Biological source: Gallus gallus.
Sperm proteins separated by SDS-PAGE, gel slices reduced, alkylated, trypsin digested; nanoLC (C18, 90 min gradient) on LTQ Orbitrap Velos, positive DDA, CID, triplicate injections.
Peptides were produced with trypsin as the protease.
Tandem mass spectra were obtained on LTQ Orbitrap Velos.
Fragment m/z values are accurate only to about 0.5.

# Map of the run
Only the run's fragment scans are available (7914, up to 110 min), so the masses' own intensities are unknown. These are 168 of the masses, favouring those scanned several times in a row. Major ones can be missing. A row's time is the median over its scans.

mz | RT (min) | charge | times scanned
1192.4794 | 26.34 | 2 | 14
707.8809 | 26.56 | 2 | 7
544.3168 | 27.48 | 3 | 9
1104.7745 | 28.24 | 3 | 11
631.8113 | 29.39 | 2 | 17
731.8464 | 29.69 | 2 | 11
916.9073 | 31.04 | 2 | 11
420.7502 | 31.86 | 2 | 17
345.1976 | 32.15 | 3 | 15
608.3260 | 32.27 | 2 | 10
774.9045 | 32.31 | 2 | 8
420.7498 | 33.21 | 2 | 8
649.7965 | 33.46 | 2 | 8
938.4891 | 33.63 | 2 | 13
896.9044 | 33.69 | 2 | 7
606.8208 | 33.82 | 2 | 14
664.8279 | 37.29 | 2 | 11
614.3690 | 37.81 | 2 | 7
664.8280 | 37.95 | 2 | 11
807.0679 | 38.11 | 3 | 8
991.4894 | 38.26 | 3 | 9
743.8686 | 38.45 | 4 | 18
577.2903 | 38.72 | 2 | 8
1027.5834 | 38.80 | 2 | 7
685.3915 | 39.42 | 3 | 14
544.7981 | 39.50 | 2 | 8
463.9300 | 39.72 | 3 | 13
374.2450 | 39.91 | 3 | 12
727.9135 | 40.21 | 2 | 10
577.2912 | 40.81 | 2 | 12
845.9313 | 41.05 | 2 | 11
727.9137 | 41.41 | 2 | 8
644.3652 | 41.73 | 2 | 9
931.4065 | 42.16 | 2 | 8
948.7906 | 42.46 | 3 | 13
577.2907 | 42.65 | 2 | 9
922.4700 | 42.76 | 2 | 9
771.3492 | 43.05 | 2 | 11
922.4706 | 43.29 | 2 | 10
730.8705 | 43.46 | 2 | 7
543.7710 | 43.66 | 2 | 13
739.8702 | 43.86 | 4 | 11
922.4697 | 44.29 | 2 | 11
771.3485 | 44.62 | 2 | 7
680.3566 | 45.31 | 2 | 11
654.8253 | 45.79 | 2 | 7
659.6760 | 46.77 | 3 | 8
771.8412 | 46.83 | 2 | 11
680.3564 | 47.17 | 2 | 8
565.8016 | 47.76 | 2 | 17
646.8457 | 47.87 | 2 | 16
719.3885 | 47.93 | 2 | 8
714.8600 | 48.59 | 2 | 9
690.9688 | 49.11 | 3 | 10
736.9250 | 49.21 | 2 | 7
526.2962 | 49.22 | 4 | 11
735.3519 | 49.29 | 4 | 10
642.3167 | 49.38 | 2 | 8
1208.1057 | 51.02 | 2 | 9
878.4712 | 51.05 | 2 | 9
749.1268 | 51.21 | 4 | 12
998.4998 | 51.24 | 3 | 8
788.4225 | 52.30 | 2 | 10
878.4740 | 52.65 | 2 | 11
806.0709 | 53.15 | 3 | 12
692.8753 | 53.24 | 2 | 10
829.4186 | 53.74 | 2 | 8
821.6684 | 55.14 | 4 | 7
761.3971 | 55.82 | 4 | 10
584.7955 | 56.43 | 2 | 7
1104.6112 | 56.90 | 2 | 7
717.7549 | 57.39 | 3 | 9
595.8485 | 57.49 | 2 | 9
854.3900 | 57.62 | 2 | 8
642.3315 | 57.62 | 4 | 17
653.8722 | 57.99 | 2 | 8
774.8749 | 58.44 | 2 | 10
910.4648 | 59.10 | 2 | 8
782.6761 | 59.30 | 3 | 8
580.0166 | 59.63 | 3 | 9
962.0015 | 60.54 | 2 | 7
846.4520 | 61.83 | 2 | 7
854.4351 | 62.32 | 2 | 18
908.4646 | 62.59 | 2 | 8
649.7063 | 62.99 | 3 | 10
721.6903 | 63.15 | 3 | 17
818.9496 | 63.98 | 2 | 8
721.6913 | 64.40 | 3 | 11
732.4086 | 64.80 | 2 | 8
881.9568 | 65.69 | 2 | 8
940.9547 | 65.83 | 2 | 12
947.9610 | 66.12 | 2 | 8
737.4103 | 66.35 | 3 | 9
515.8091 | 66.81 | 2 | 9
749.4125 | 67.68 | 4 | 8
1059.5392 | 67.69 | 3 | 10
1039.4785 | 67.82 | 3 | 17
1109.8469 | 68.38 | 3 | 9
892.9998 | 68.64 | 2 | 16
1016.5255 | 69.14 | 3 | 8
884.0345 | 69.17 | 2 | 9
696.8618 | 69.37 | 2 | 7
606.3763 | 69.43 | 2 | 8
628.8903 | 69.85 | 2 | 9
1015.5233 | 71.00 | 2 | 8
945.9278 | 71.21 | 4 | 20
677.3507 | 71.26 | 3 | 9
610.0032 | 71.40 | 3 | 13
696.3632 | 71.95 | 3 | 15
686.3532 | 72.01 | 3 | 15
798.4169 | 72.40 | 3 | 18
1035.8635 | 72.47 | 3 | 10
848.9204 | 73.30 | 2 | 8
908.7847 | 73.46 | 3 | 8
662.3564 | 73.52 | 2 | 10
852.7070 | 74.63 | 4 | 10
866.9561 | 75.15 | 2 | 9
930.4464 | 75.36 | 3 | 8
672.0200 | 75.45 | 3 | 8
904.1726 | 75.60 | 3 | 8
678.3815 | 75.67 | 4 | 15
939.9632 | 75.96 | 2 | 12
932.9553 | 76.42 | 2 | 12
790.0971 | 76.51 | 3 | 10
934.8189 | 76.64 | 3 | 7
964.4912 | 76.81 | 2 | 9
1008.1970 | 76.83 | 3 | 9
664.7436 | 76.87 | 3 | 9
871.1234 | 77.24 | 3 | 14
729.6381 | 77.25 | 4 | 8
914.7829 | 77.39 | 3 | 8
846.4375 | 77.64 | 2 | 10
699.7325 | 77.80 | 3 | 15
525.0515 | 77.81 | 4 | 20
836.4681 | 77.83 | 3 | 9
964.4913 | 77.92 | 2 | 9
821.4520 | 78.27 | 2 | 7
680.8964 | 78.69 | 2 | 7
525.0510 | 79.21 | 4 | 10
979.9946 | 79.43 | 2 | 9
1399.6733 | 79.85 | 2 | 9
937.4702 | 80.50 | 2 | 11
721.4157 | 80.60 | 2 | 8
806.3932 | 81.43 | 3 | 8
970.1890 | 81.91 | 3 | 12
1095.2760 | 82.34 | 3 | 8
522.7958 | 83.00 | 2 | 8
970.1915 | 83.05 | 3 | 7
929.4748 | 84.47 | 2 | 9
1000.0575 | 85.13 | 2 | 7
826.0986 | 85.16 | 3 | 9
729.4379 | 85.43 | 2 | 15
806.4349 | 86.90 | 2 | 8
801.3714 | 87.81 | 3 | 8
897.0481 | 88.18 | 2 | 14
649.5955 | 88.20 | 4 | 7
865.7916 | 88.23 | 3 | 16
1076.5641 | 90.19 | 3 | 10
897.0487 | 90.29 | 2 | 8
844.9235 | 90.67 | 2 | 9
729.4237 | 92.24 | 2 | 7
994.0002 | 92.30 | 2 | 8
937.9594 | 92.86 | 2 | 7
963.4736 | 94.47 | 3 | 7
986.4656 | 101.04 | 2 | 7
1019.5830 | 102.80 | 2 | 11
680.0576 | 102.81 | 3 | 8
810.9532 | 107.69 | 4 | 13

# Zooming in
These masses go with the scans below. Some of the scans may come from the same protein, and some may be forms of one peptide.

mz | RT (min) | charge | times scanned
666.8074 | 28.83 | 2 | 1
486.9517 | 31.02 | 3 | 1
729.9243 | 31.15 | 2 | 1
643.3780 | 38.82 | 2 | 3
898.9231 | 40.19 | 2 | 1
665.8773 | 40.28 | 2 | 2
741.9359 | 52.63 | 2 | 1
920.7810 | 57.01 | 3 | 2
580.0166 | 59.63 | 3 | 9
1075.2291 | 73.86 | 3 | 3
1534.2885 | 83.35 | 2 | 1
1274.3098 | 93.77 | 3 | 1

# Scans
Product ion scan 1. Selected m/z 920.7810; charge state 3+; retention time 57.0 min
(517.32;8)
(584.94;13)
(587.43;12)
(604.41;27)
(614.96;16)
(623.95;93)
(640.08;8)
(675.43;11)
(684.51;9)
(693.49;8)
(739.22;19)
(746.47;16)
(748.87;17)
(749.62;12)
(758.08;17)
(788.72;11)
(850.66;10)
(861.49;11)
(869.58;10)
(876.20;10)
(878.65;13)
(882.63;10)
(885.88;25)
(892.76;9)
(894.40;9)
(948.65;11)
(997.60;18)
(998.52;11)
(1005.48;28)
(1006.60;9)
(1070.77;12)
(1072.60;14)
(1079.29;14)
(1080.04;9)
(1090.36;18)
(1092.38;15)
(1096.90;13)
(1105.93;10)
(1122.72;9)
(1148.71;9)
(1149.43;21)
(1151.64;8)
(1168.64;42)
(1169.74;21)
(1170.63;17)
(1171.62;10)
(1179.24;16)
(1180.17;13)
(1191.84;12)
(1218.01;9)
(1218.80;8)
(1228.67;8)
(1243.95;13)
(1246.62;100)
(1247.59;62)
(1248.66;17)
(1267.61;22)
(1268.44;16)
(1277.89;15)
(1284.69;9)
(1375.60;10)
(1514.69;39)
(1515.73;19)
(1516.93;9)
Assignment: LASGEHIAAFC[+71.0371]LTEPGSGSDAASIQTR
Estimated probability: 0.90
Could also be: none found
From: Complex I assembly factor ACAD9, mitochondrial (RCJMB04_20f2, Q5ZJ68)
Fragment annotation:
517.32,y4
604.41,y5
675.43,y6
746.47,y7
861.49,y8
948.65,y9
1005.48,y10
1092.38,y11
1149.43,y12
1246.62,y13
623.95,y13^2
1375.60,y14
739.22,y15^2
882.63,y17^2
997.60,b10
1284.69,b12
693.49,b13^2
1514.69,b14
758.08,b14^2
878.65,b17^2
1079.29,b22^2
1122.72,b23^2
1179.24,b24^2
684.51,b13-H2O^2
869.58,b17-H2O^2
998.52,b10 M+1
1006.60,y10 M+1
1247.59,y13 M+1
1515.73,b14 M+1

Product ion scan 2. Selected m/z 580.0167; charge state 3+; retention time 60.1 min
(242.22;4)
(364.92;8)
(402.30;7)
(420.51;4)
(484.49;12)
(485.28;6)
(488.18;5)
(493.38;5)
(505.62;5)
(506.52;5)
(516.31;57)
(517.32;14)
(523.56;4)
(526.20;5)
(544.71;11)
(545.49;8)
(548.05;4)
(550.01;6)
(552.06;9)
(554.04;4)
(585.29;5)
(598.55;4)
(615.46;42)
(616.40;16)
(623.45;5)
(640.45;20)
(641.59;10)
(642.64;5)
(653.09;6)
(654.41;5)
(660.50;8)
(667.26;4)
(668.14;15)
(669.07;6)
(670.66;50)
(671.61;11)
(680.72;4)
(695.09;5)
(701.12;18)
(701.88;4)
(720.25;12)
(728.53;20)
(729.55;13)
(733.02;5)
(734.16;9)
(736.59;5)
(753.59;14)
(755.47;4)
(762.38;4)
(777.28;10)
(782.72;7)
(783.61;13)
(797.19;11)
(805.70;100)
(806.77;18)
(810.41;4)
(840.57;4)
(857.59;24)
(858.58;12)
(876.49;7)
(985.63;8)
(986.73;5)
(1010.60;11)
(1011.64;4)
Assignment: KGNVGLALQELVNKVR
Estimated probability: 0.99
Could also be: none found
From: Complex I assembly factor ACAD9, mitochondrial (RCJMB04_20f2, Q5ZJ68)
Fragment annotation:
402.30,y3
516.31,y4
615.46,y5
728.53,y6
364.92,y6^2
857.59,y7
985.63,y8
493.38,y8^2
550.01,y9^2
670.66,y12^2
720.25,y13^2
777.28,y14^2
805.70,y15^2
640.45,b7
753.59,b8
1010.60,b10
733.02,b14^2
782.72,b15^2
840.57,y7-NH3
484.49,y8-H2O^2
623.45,b7-NH3
517.32,y4 M+1
616.40,y5 M+1
641.59,b7 M+1
858.58,y7 M+1
986.73,y8 M+1
1011.64,b10 M+1

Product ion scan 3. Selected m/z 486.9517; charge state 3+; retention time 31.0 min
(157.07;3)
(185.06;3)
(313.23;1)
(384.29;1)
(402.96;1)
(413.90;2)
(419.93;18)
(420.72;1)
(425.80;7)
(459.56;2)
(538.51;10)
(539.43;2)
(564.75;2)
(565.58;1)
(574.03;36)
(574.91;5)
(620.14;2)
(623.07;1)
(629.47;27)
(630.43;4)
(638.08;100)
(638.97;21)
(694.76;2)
Assignment: ALQASALKAWSGKK
Estimated probability: 0.99
Could also be: none found
From: Fructose-bisphosphate aldolase (ALDOA, A0A8V0X4F7)
Fragment annotation:
459.56,y8^2
538.51,y10^2
574.03,y11^2
638.08,y12^2
425.80,y12^3
185.06,b2

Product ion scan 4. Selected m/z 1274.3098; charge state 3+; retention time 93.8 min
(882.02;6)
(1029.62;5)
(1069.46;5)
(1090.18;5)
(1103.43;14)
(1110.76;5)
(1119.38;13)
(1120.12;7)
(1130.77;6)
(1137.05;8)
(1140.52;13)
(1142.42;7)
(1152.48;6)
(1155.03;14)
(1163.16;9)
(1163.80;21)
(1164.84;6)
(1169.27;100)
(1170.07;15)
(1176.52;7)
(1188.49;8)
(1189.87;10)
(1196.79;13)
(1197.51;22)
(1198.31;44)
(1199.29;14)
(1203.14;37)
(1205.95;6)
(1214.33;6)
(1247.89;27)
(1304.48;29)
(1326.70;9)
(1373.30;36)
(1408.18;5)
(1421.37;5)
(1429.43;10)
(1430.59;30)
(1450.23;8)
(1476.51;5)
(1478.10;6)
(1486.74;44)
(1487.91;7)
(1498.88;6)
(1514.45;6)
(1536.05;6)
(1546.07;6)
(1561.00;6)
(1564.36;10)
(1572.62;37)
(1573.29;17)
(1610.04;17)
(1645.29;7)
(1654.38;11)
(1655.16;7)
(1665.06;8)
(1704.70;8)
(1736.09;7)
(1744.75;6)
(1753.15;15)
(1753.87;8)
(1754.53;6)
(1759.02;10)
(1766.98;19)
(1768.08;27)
Assignment: LTTPTYGDLNHLVSATMSGVTTC[+57.0215]LRFPGQLN[+0.9840]ADLR
Estimated probability: 0.45
Could also be: LTTPTYGDLNHLVSATMSGVTTC[+57.0215]LRFPGQ[+0.9840]LNADLR - 0.30; other - 0.25
From: Tubulin beta-3 chain (P09206), if the peptide is right
Fragment annotation (top candidate):
882.02,y15^2
1119.38,y20^2
1155.03,y21^2
1198.31,y22^2
1304.48,y24^2
1373.30,y25^2
1430.59,y26^2
1486.74,y27^2
1572.62,y29^2
1654.38,y30^2
1103.43,y30^3
1169.27,y32^3
1203.14,y33^3
1326.70,b12
1140.52,b32^3

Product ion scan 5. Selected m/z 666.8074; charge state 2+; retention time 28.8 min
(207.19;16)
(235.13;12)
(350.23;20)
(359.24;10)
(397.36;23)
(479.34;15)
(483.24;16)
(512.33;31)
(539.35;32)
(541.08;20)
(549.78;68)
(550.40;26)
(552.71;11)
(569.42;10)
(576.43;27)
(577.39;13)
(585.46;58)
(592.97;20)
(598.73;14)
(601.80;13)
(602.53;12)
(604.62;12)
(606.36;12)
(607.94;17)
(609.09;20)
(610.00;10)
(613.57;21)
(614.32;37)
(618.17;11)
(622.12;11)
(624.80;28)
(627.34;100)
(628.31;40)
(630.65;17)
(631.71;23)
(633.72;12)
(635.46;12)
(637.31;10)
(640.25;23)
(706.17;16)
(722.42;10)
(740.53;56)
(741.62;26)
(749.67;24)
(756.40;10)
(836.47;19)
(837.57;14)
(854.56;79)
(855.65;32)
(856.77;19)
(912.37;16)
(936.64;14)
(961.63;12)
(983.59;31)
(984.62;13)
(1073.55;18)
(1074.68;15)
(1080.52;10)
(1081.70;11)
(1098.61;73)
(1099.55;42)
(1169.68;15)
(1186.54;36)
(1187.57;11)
Assignment: YADENLDDHIK
Estimated probability: 0.99
Could also be: none found
From: Complex I assembly factor ACAD9, mitochondrial (RCJMB04_20f2, Q5ZJ68)
Fragment annotation:
397.36,y3
512.33,y4
627.34,y5
740.53,y6
854.56,y7
983.59,y8
1098.61,y9
549.78,y9^2
1169.68,y10
585.46,y10^2
235.13,b2
350.23,b3
479.34,b4
1073.55,b9
1186.54,b10
207.19,a2
628.31,y5 M+1
741.62,y6 M+1
855.65,y7 M+1
984.62,y8 M+1
1099.55,y9 M+1
1187.57,b10 M+1

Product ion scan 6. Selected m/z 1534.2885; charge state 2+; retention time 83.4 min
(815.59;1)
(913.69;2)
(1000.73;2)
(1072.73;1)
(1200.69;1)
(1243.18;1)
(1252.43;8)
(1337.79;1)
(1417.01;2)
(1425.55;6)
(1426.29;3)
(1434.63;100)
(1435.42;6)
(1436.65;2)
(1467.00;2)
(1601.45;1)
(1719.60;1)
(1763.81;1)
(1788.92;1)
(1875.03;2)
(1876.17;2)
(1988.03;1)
Assignment: TVPPAVPGITFLSGGQSEEEASVNLNAINR
Estimated probability: 0.90
Could also be: none found
From: Fructose-bisphosphate aldolase (ALDOA, A0A8V0X4F7)
Fragment annotation:
913.69,y8
1000.73,y9
1200.69,y11
1252.43,y24^2
1434.63,y28^2
1425.55,y28-H2O^2

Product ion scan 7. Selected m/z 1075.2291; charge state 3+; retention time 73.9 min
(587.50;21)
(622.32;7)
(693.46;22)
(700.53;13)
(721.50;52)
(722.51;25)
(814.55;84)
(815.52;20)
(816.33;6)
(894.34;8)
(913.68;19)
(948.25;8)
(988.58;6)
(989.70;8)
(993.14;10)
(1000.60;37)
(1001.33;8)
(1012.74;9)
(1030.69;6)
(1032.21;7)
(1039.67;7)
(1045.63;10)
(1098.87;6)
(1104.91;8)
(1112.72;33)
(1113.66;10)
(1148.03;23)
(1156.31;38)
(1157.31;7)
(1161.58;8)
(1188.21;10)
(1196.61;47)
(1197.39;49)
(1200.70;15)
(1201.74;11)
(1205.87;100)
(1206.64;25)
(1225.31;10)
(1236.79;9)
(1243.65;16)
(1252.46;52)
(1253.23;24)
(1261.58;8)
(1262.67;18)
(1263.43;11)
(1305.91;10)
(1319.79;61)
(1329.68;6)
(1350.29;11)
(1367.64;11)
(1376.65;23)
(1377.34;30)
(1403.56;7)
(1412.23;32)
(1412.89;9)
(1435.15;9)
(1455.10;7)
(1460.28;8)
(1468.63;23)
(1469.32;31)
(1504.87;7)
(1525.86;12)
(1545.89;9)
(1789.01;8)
Against scan 6, the neutral mass is about 156.10 Da heavier. Recurring here: scan 6's y8, y9, y11 and y24^2.
Assignment: RTVPPAVPGITFLSGGQSEEEASVNLNAINR
Estimated probability: 0.99
Could also be: none found
From: Fructose-bisphosphate aldolase (ALDOA, A0A8V0X4F7)
Fragment annotation:
587.50,y5
700.53,y6
814.55,y7
913.68,y8
1000.60,y9
1200.70,y11
1329.68,y12
1545.89,y14
894.34,y17^2
1252.46,y24^2
622.32,b6
721.50,b7
988.58,b10
1236.79,b12
948.25,b19^2
1012.74,b20^2
1112.72,b22^2
1156.31,b23^2
1205.87,b24^2
1262.67,b25^2
1468.63,b29^2
1196.61,b24-H2O^2
1376.65,b27^2 or y27-H2O^2
722.51,b7 M+1
815.52,y7 M+1
1201.74,y11 M+1

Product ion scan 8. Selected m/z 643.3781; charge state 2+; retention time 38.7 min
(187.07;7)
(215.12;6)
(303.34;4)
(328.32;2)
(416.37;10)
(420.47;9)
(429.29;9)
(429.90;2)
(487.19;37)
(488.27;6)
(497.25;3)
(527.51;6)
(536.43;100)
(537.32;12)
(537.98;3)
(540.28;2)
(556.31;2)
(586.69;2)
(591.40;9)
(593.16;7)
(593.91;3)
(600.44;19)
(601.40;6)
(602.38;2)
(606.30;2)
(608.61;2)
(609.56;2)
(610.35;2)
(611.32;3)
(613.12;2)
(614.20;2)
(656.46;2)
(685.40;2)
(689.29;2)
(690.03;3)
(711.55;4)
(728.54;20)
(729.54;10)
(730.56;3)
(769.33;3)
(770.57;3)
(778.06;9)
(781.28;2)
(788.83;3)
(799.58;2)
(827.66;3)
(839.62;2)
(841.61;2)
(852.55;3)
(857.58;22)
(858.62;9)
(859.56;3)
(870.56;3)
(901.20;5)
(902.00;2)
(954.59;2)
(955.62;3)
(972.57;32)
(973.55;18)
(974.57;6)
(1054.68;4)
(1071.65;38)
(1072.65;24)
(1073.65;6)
Assignment: TIVDEQLALKR
Estimated probability: 0.99
Could also be: none found
From: Complex I assembly factor ACAD9, mitochondrial (RCJMB04_20f2, Q5ZJ68)
Fragment annotation:
303.34,y2
416.37,y3
600.44,y5
728.54,y6
857.58,y7
972.57,y8
1071.65,y9
536.43,y9^2
215.12,b2
429.29,b4
799.58,b7
870.56,b8
711.55,y6-NH3
839.62,y7-H2O
420.47,y7-H2O^2
954.59,y8-H2O
1054.68,y9-NH3
540.28,b5-H2O
852.55,b8-H2O
487.19,y4 or y8^2
601.40,y5 M+1
729.54,y6 M+1
858.62,y7 M+1
973.55,y8 M+1
1072.65,y9 M+1

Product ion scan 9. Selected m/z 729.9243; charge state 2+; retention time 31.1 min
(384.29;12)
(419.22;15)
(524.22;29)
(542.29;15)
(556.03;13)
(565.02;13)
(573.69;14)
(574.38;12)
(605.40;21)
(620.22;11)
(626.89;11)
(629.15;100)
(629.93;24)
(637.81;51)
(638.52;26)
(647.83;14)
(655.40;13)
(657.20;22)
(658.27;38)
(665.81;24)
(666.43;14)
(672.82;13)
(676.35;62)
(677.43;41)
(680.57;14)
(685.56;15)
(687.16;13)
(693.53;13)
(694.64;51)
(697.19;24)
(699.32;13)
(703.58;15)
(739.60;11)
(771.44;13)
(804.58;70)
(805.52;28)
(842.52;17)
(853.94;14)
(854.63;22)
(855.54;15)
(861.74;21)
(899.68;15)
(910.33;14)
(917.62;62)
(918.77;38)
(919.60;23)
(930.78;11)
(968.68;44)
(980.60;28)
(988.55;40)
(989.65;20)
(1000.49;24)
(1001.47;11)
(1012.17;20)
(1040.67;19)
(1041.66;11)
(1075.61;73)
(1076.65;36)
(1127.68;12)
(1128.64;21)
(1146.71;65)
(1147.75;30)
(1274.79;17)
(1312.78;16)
Assignment: ALQASALKAWSGKK
Estimated probability: 0.99
Could also be: none found
From: Fructose-bisphosphate aldolase (ALDOA, A0A8V0X4F7)
Fragment annotation:
419.22,y4
605.40,y5
676.35,y6
804.58,y7
917.62,y8
988.55,y9
1075.61,y10
1146.71,y11
1274.79,y12
637.81,y12^2
694.64,y13^2
384.29,b4
542.29,b6
655.40,b7
854.63,b9
1040.67,b10
1127.68,b11
1312.78,b13
1128.64,y11-H2O
524.22,b6-H2O
805.52,y7 M+1
855.54,b9 M+1
918.77,y8 M+1
989.65,y9 M+1
1041.66,b10 M+1
1076.65,y10 M+1
1147.75,y11 M+1

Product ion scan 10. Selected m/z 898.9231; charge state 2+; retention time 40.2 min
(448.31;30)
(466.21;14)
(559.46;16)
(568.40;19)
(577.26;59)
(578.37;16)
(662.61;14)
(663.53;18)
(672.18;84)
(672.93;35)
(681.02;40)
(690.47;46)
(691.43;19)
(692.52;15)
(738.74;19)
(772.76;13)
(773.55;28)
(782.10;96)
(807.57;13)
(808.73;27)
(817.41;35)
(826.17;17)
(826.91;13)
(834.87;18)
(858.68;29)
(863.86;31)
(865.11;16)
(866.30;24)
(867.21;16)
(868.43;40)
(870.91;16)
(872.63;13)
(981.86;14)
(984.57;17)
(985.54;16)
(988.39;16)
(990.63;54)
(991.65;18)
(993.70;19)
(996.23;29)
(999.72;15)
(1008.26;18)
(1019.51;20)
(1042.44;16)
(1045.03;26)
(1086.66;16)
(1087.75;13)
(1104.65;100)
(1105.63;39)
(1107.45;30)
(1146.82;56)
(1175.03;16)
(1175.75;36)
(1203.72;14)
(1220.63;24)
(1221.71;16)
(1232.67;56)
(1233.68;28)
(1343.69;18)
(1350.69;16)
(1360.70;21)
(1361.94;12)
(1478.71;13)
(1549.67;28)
Assignment: YASDQKNNWIEEATK
Estimated probability: 0.99
Could also be: none found
From: Dynein axonemal light chain 1 (DNAL1, A0A8V0ZG63)
Fragment annotation:
448.31,y4
577.26,y5
690.47,y6
990.63,y8
1104.65,y9
1232.67,y10
1360.70,y11
681.02,y11^2
738.74,y12^2
782.10,y13^2
817.41,y14^2
807.57,b7
1107.45,b9
1220.63,b10
1478.71,b12
1549.67,b13
826.17,b14^2
1086.66,y9-H2O
1343.69,y11-NH3
1203.72,b10-NH3
578.37,y5 M+1
691.43,y6 M+1
991.65,y8 M+1
1087.75,y9-H2O M+1
1105.63,y9 M+1
1221.71,b10 M+1
1233.68,y10 M+1

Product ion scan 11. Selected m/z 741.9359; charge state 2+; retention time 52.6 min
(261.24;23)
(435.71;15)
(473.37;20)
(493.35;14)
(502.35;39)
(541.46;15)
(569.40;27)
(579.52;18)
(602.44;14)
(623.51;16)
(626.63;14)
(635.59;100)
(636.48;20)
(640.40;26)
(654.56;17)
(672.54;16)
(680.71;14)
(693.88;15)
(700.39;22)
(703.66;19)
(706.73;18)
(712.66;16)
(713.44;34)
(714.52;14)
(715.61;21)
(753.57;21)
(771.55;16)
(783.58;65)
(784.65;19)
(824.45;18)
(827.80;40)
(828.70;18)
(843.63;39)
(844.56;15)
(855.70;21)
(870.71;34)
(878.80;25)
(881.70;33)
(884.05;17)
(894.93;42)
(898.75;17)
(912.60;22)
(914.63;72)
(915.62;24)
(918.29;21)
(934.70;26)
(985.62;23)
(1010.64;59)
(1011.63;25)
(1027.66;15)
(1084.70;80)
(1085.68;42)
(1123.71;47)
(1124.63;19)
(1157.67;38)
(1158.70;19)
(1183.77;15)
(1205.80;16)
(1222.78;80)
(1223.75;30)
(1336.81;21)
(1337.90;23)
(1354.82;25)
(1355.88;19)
Compared with scan 2, this peptide measures about 255.17 Da lighter. Shared peaks include scan 2's b7, b8 and b10. Shifted by that mass: scan 2's y4 to 261.24 (y2 here), y6 to 473.37 (y4 here), y7 to 602.44 (y5 here).
Assignment: KGNVGLALQELVNK
Estimated probability: 0.99
Could also be: none found
From: Complex I assembly factor ACAD9, mitochondrial (RCJMB04_20f2, Q5ZJ68)
Fragment annotation:
261.24,y2
473.37,y4
602.44,y5
843.63,y7
914.63,y8
1027.66,y9
1084.70,y10
1183.77,y11
1354.82,y13
569.40,b6
640.40,b7
753.57,b8
881.70,b9
1010.64,b10
1123.71,b11
1222.78,b12
1336.81,b13
713.44,y6-NH3
1205.80,b12-NH3
541.46,a6
714.52,y6-NH3 M+1
844.56,y7 M+1
915.62,y8 M+1
1011.63,b10 M+1
1085.68,y10 M+1
1124.63,b11 M+1
1223.75,b12 M+1
1355.88,y13 M+1

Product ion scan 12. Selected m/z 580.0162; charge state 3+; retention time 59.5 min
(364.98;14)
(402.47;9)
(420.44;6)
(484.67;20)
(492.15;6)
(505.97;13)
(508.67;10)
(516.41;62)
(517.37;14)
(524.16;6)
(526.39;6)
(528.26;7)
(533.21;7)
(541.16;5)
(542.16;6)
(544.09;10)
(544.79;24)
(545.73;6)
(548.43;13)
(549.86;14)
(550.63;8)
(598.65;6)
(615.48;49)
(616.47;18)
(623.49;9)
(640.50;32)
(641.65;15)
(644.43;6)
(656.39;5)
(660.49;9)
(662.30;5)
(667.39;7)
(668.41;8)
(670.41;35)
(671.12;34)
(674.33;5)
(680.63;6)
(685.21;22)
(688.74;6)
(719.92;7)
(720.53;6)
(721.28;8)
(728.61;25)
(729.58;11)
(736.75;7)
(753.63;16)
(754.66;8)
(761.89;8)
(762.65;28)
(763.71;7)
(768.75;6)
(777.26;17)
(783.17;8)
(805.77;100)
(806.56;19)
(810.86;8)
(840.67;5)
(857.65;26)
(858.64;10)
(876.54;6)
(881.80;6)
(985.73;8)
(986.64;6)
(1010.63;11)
The same precursor as scan 2. The peaks in common include scan 2's y6, y6^2, y7, y8, y9^2, y12^2, y14^2 and y15^2.
Assignment: KGNVGLALQELVNKVR
Estimated probability: 0.99
Could also be: none found
From: Complex I assembly factor ACAD9, mitochondrial (RCJMB04_20f2, Q5ZJ68)
Fragment annotation:
402.47,y3
516.41,y4
615.48,y5
728.61,y6
364.98,y6^2
857.65,y7
985.73,y8
549.86,y9^2
670.41,y12^2
777.26,y14^2
805.77,y15^2
640.50,b7
753.63,b8
1010.63,b10
505.97,b10^2
623.49,b7-NH3
517.37,y4 M+1
616.47,y5 M+1
641.65,b7 M+1
729.58,y6 M+1
754.66,b8 M+1
858.64,y7 M+1
986.64,y8 M+1

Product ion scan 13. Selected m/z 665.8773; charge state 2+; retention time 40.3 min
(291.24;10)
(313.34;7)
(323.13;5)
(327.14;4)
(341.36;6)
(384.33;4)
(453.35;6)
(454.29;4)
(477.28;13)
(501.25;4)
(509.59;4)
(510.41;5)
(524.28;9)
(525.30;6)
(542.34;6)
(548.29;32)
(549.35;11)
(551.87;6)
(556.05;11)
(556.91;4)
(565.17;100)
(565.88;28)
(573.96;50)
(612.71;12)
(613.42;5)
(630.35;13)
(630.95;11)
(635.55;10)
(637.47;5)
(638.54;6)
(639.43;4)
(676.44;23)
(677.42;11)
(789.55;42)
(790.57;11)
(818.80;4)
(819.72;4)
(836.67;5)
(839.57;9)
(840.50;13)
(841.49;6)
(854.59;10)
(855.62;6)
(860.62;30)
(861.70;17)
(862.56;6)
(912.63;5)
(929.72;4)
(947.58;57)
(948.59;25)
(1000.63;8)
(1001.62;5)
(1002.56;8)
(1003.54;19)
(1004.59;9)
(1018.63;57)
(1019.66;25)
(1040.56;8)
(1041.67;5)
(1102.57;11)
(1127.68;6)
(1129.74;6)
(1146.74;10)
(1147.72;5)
Compared with scan 9, the neutral mass is about 128.09 Da lighter. The peaks in common include that scan's b4, b6, b9, b10 and b11. Moved by the same mass: scan 9's y4 to 291.24 (y3 here), y5 to 477.28 (y4 here), y6 to 548.29 (y5 here), y7 to 676.44 (y6 here), y8 to 789.55 (y7 here).
Assignment: ALQASALKAWSGK
Estimated probability: 0.99
Could also be: none found
From: Fructose-bisphosphate aldolase (ALDOA, A0A8V0X4F7)
Fragment annotation:
291.24,y3
477.28,y4
548.29,y5
676.44,y6
789.55,y7
860.62,y8
947.58,y9
1018.63,y10
1146.74,y11
573.96,y11^2
630.35,y12^2
313.34,b3
384.33,b4
542.34,b6
854.59,b9
1040.56,b10
1127.68,b11
929.72,y9-H2O
1000.63,y10-H2O
1129.74,y11-NH3
453.35,b5-H2O
524.28,b6-H2O
637.47,b7-H2O
638.54,b7-NH3
836.67,b9-H2O
549.35,y5 M+1
677.42,y6 M+1
790.57,y7 M+1
855.62,b9 M+1
861.70,y8 M+1
948.59,y9 M+1
1019.66,y10 M+1
1041.67,b10 M+1
1147.72,y11 M+1

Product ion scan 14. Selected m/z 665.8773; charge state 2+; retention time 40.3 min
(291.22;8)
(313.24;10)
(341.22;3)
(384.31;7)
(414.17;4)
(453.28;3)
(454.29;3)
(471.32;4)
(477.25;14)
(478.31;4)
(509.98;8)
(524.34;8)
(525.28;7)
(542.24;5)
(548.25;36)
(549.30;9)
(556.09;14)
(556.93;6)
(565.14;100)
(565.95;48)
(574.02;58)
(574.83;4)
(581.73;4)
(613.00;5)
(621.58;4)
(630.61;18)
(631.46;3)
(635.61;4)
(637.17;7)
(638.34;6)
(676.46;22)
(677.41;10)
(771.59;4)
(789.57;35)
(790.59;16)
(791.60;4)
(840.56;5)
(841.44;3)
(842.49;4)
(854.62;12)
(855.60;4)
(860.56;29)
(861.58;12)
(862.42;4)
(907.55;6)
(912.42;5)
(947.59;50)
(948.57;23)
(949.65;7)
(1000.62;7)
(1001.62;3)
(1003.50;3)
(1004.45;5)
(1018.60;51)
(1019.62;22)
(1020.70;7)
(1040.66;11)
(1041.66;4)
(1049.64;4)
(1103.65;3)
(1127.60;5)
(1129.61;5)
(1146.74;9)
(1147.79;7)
The same precursor as scan 13 and at about the same time. The peaks in common include that scan's y6, y7, y8, y9, y10, y11, y11^2 and y12^2.
Assignment: ALQASALKAWSGK
Estimated probability: 0.99
Could also be: none found
From: Fructose-bisphosphate aldolase (ALDOA, A0A8V0X4F7)
Fragment annotation:
291.22,y3
477.25,y4
548.25,y5
676.46,y6
789.57,y7
860.56,y8
947.59,y9
1018.60,y10
509.98,y10^2
1146.74,y11
574.02,y11^2
630.61,y12^2
313.24,b3
384.31,b4
471.32,b5
542.24,b6
854.62,b9
1040.66,b10
1127.60,b11
771.59,y7-H2O
842.49,y8-H2O
1000.62,y10-H2O
1129.61,y11-NH3
453.28,b5-H2O
454.29,b5-NH3
524.34,b6-H2O
478.31,y4 M+1
549.30,y5 M+1
677.41,y6 M+1
790.59,y7 M+1
855.60,b9 M+1
861.58,y8 M+1
948.57,y9 M+1
1019.62,y10 M+1
1041.66,b10 M+1
1147.79,y11 M+1

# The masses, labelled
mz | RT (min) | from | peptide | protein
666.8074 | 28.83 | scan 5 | YADENLDDHIK | Complex I assembly factor ACAD9, mitochondrial (Q5ZJ68)
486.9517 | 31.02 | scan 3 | ALQASALKAWSGKK | ALDOA
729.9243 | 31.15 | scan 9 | ALQASALKAWSGKK | ALDOA
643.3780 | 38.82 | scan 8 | TIVDEQLALKR | Complex I assembly factor ACAD9, mitochondrial (Q5ZJ68)
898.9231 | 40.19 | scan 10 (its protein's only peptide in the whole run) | YASDQKNNWIEEATK | DNAL1 (rests on one peptide)
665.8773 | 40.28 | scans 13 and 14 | ALQASALKAWSGK | ALDOA
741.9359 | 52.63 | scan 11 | KGNVGLALQELVNK | Complex I assembly factor ACAD9, mitochondrial (Q5ZJ68)
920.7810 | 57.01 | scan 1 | LASGEHIAAFC[+71.0371]LTEPGSGSDAASIQTR | Complex I assembly factor ACAD9, mitochondrial (Q5ZJ68)
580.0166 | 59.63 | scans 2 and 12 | KGNVGLALQELVNKVR | Complex I assembly factor ACAD9, mitochondrial (Q5ZJ68)
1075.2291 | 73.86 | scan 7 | RTVPPAVPGITFLSGGQSEEEASVNLNAINR | ALDOA
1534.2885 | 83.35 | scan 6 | TVPPAVPGITFLSGGQSEEEASVNLNAINR | ALDOA
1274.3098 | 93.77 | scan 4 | LTTPTYGDLNHLVSATMSGVTTC[+57.0215]LRFPGQLN[+0.9840]ADLR (only a guess) | Tubulin beta-3 chain (P09206), if the peptide is right

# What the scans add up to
- Scans 1, 2, 5, 8, 11 and 12: 5 peptides of Complex I assembly factor ACAD9, mitochondrial (RCJMB04_20f2, Q5ZJ68). These scans cover residues 161-187, 449-464, 515-525 and 582-592 of its 614 residues.
- Scans 3, 6, 7, 9, 13 and 14: 4 peptides of Fructose-bisphosphate aldolase (ALDOA, A0A8V0X4F7). These scans cover residues 87-117 and 133-146 of its 192 residues.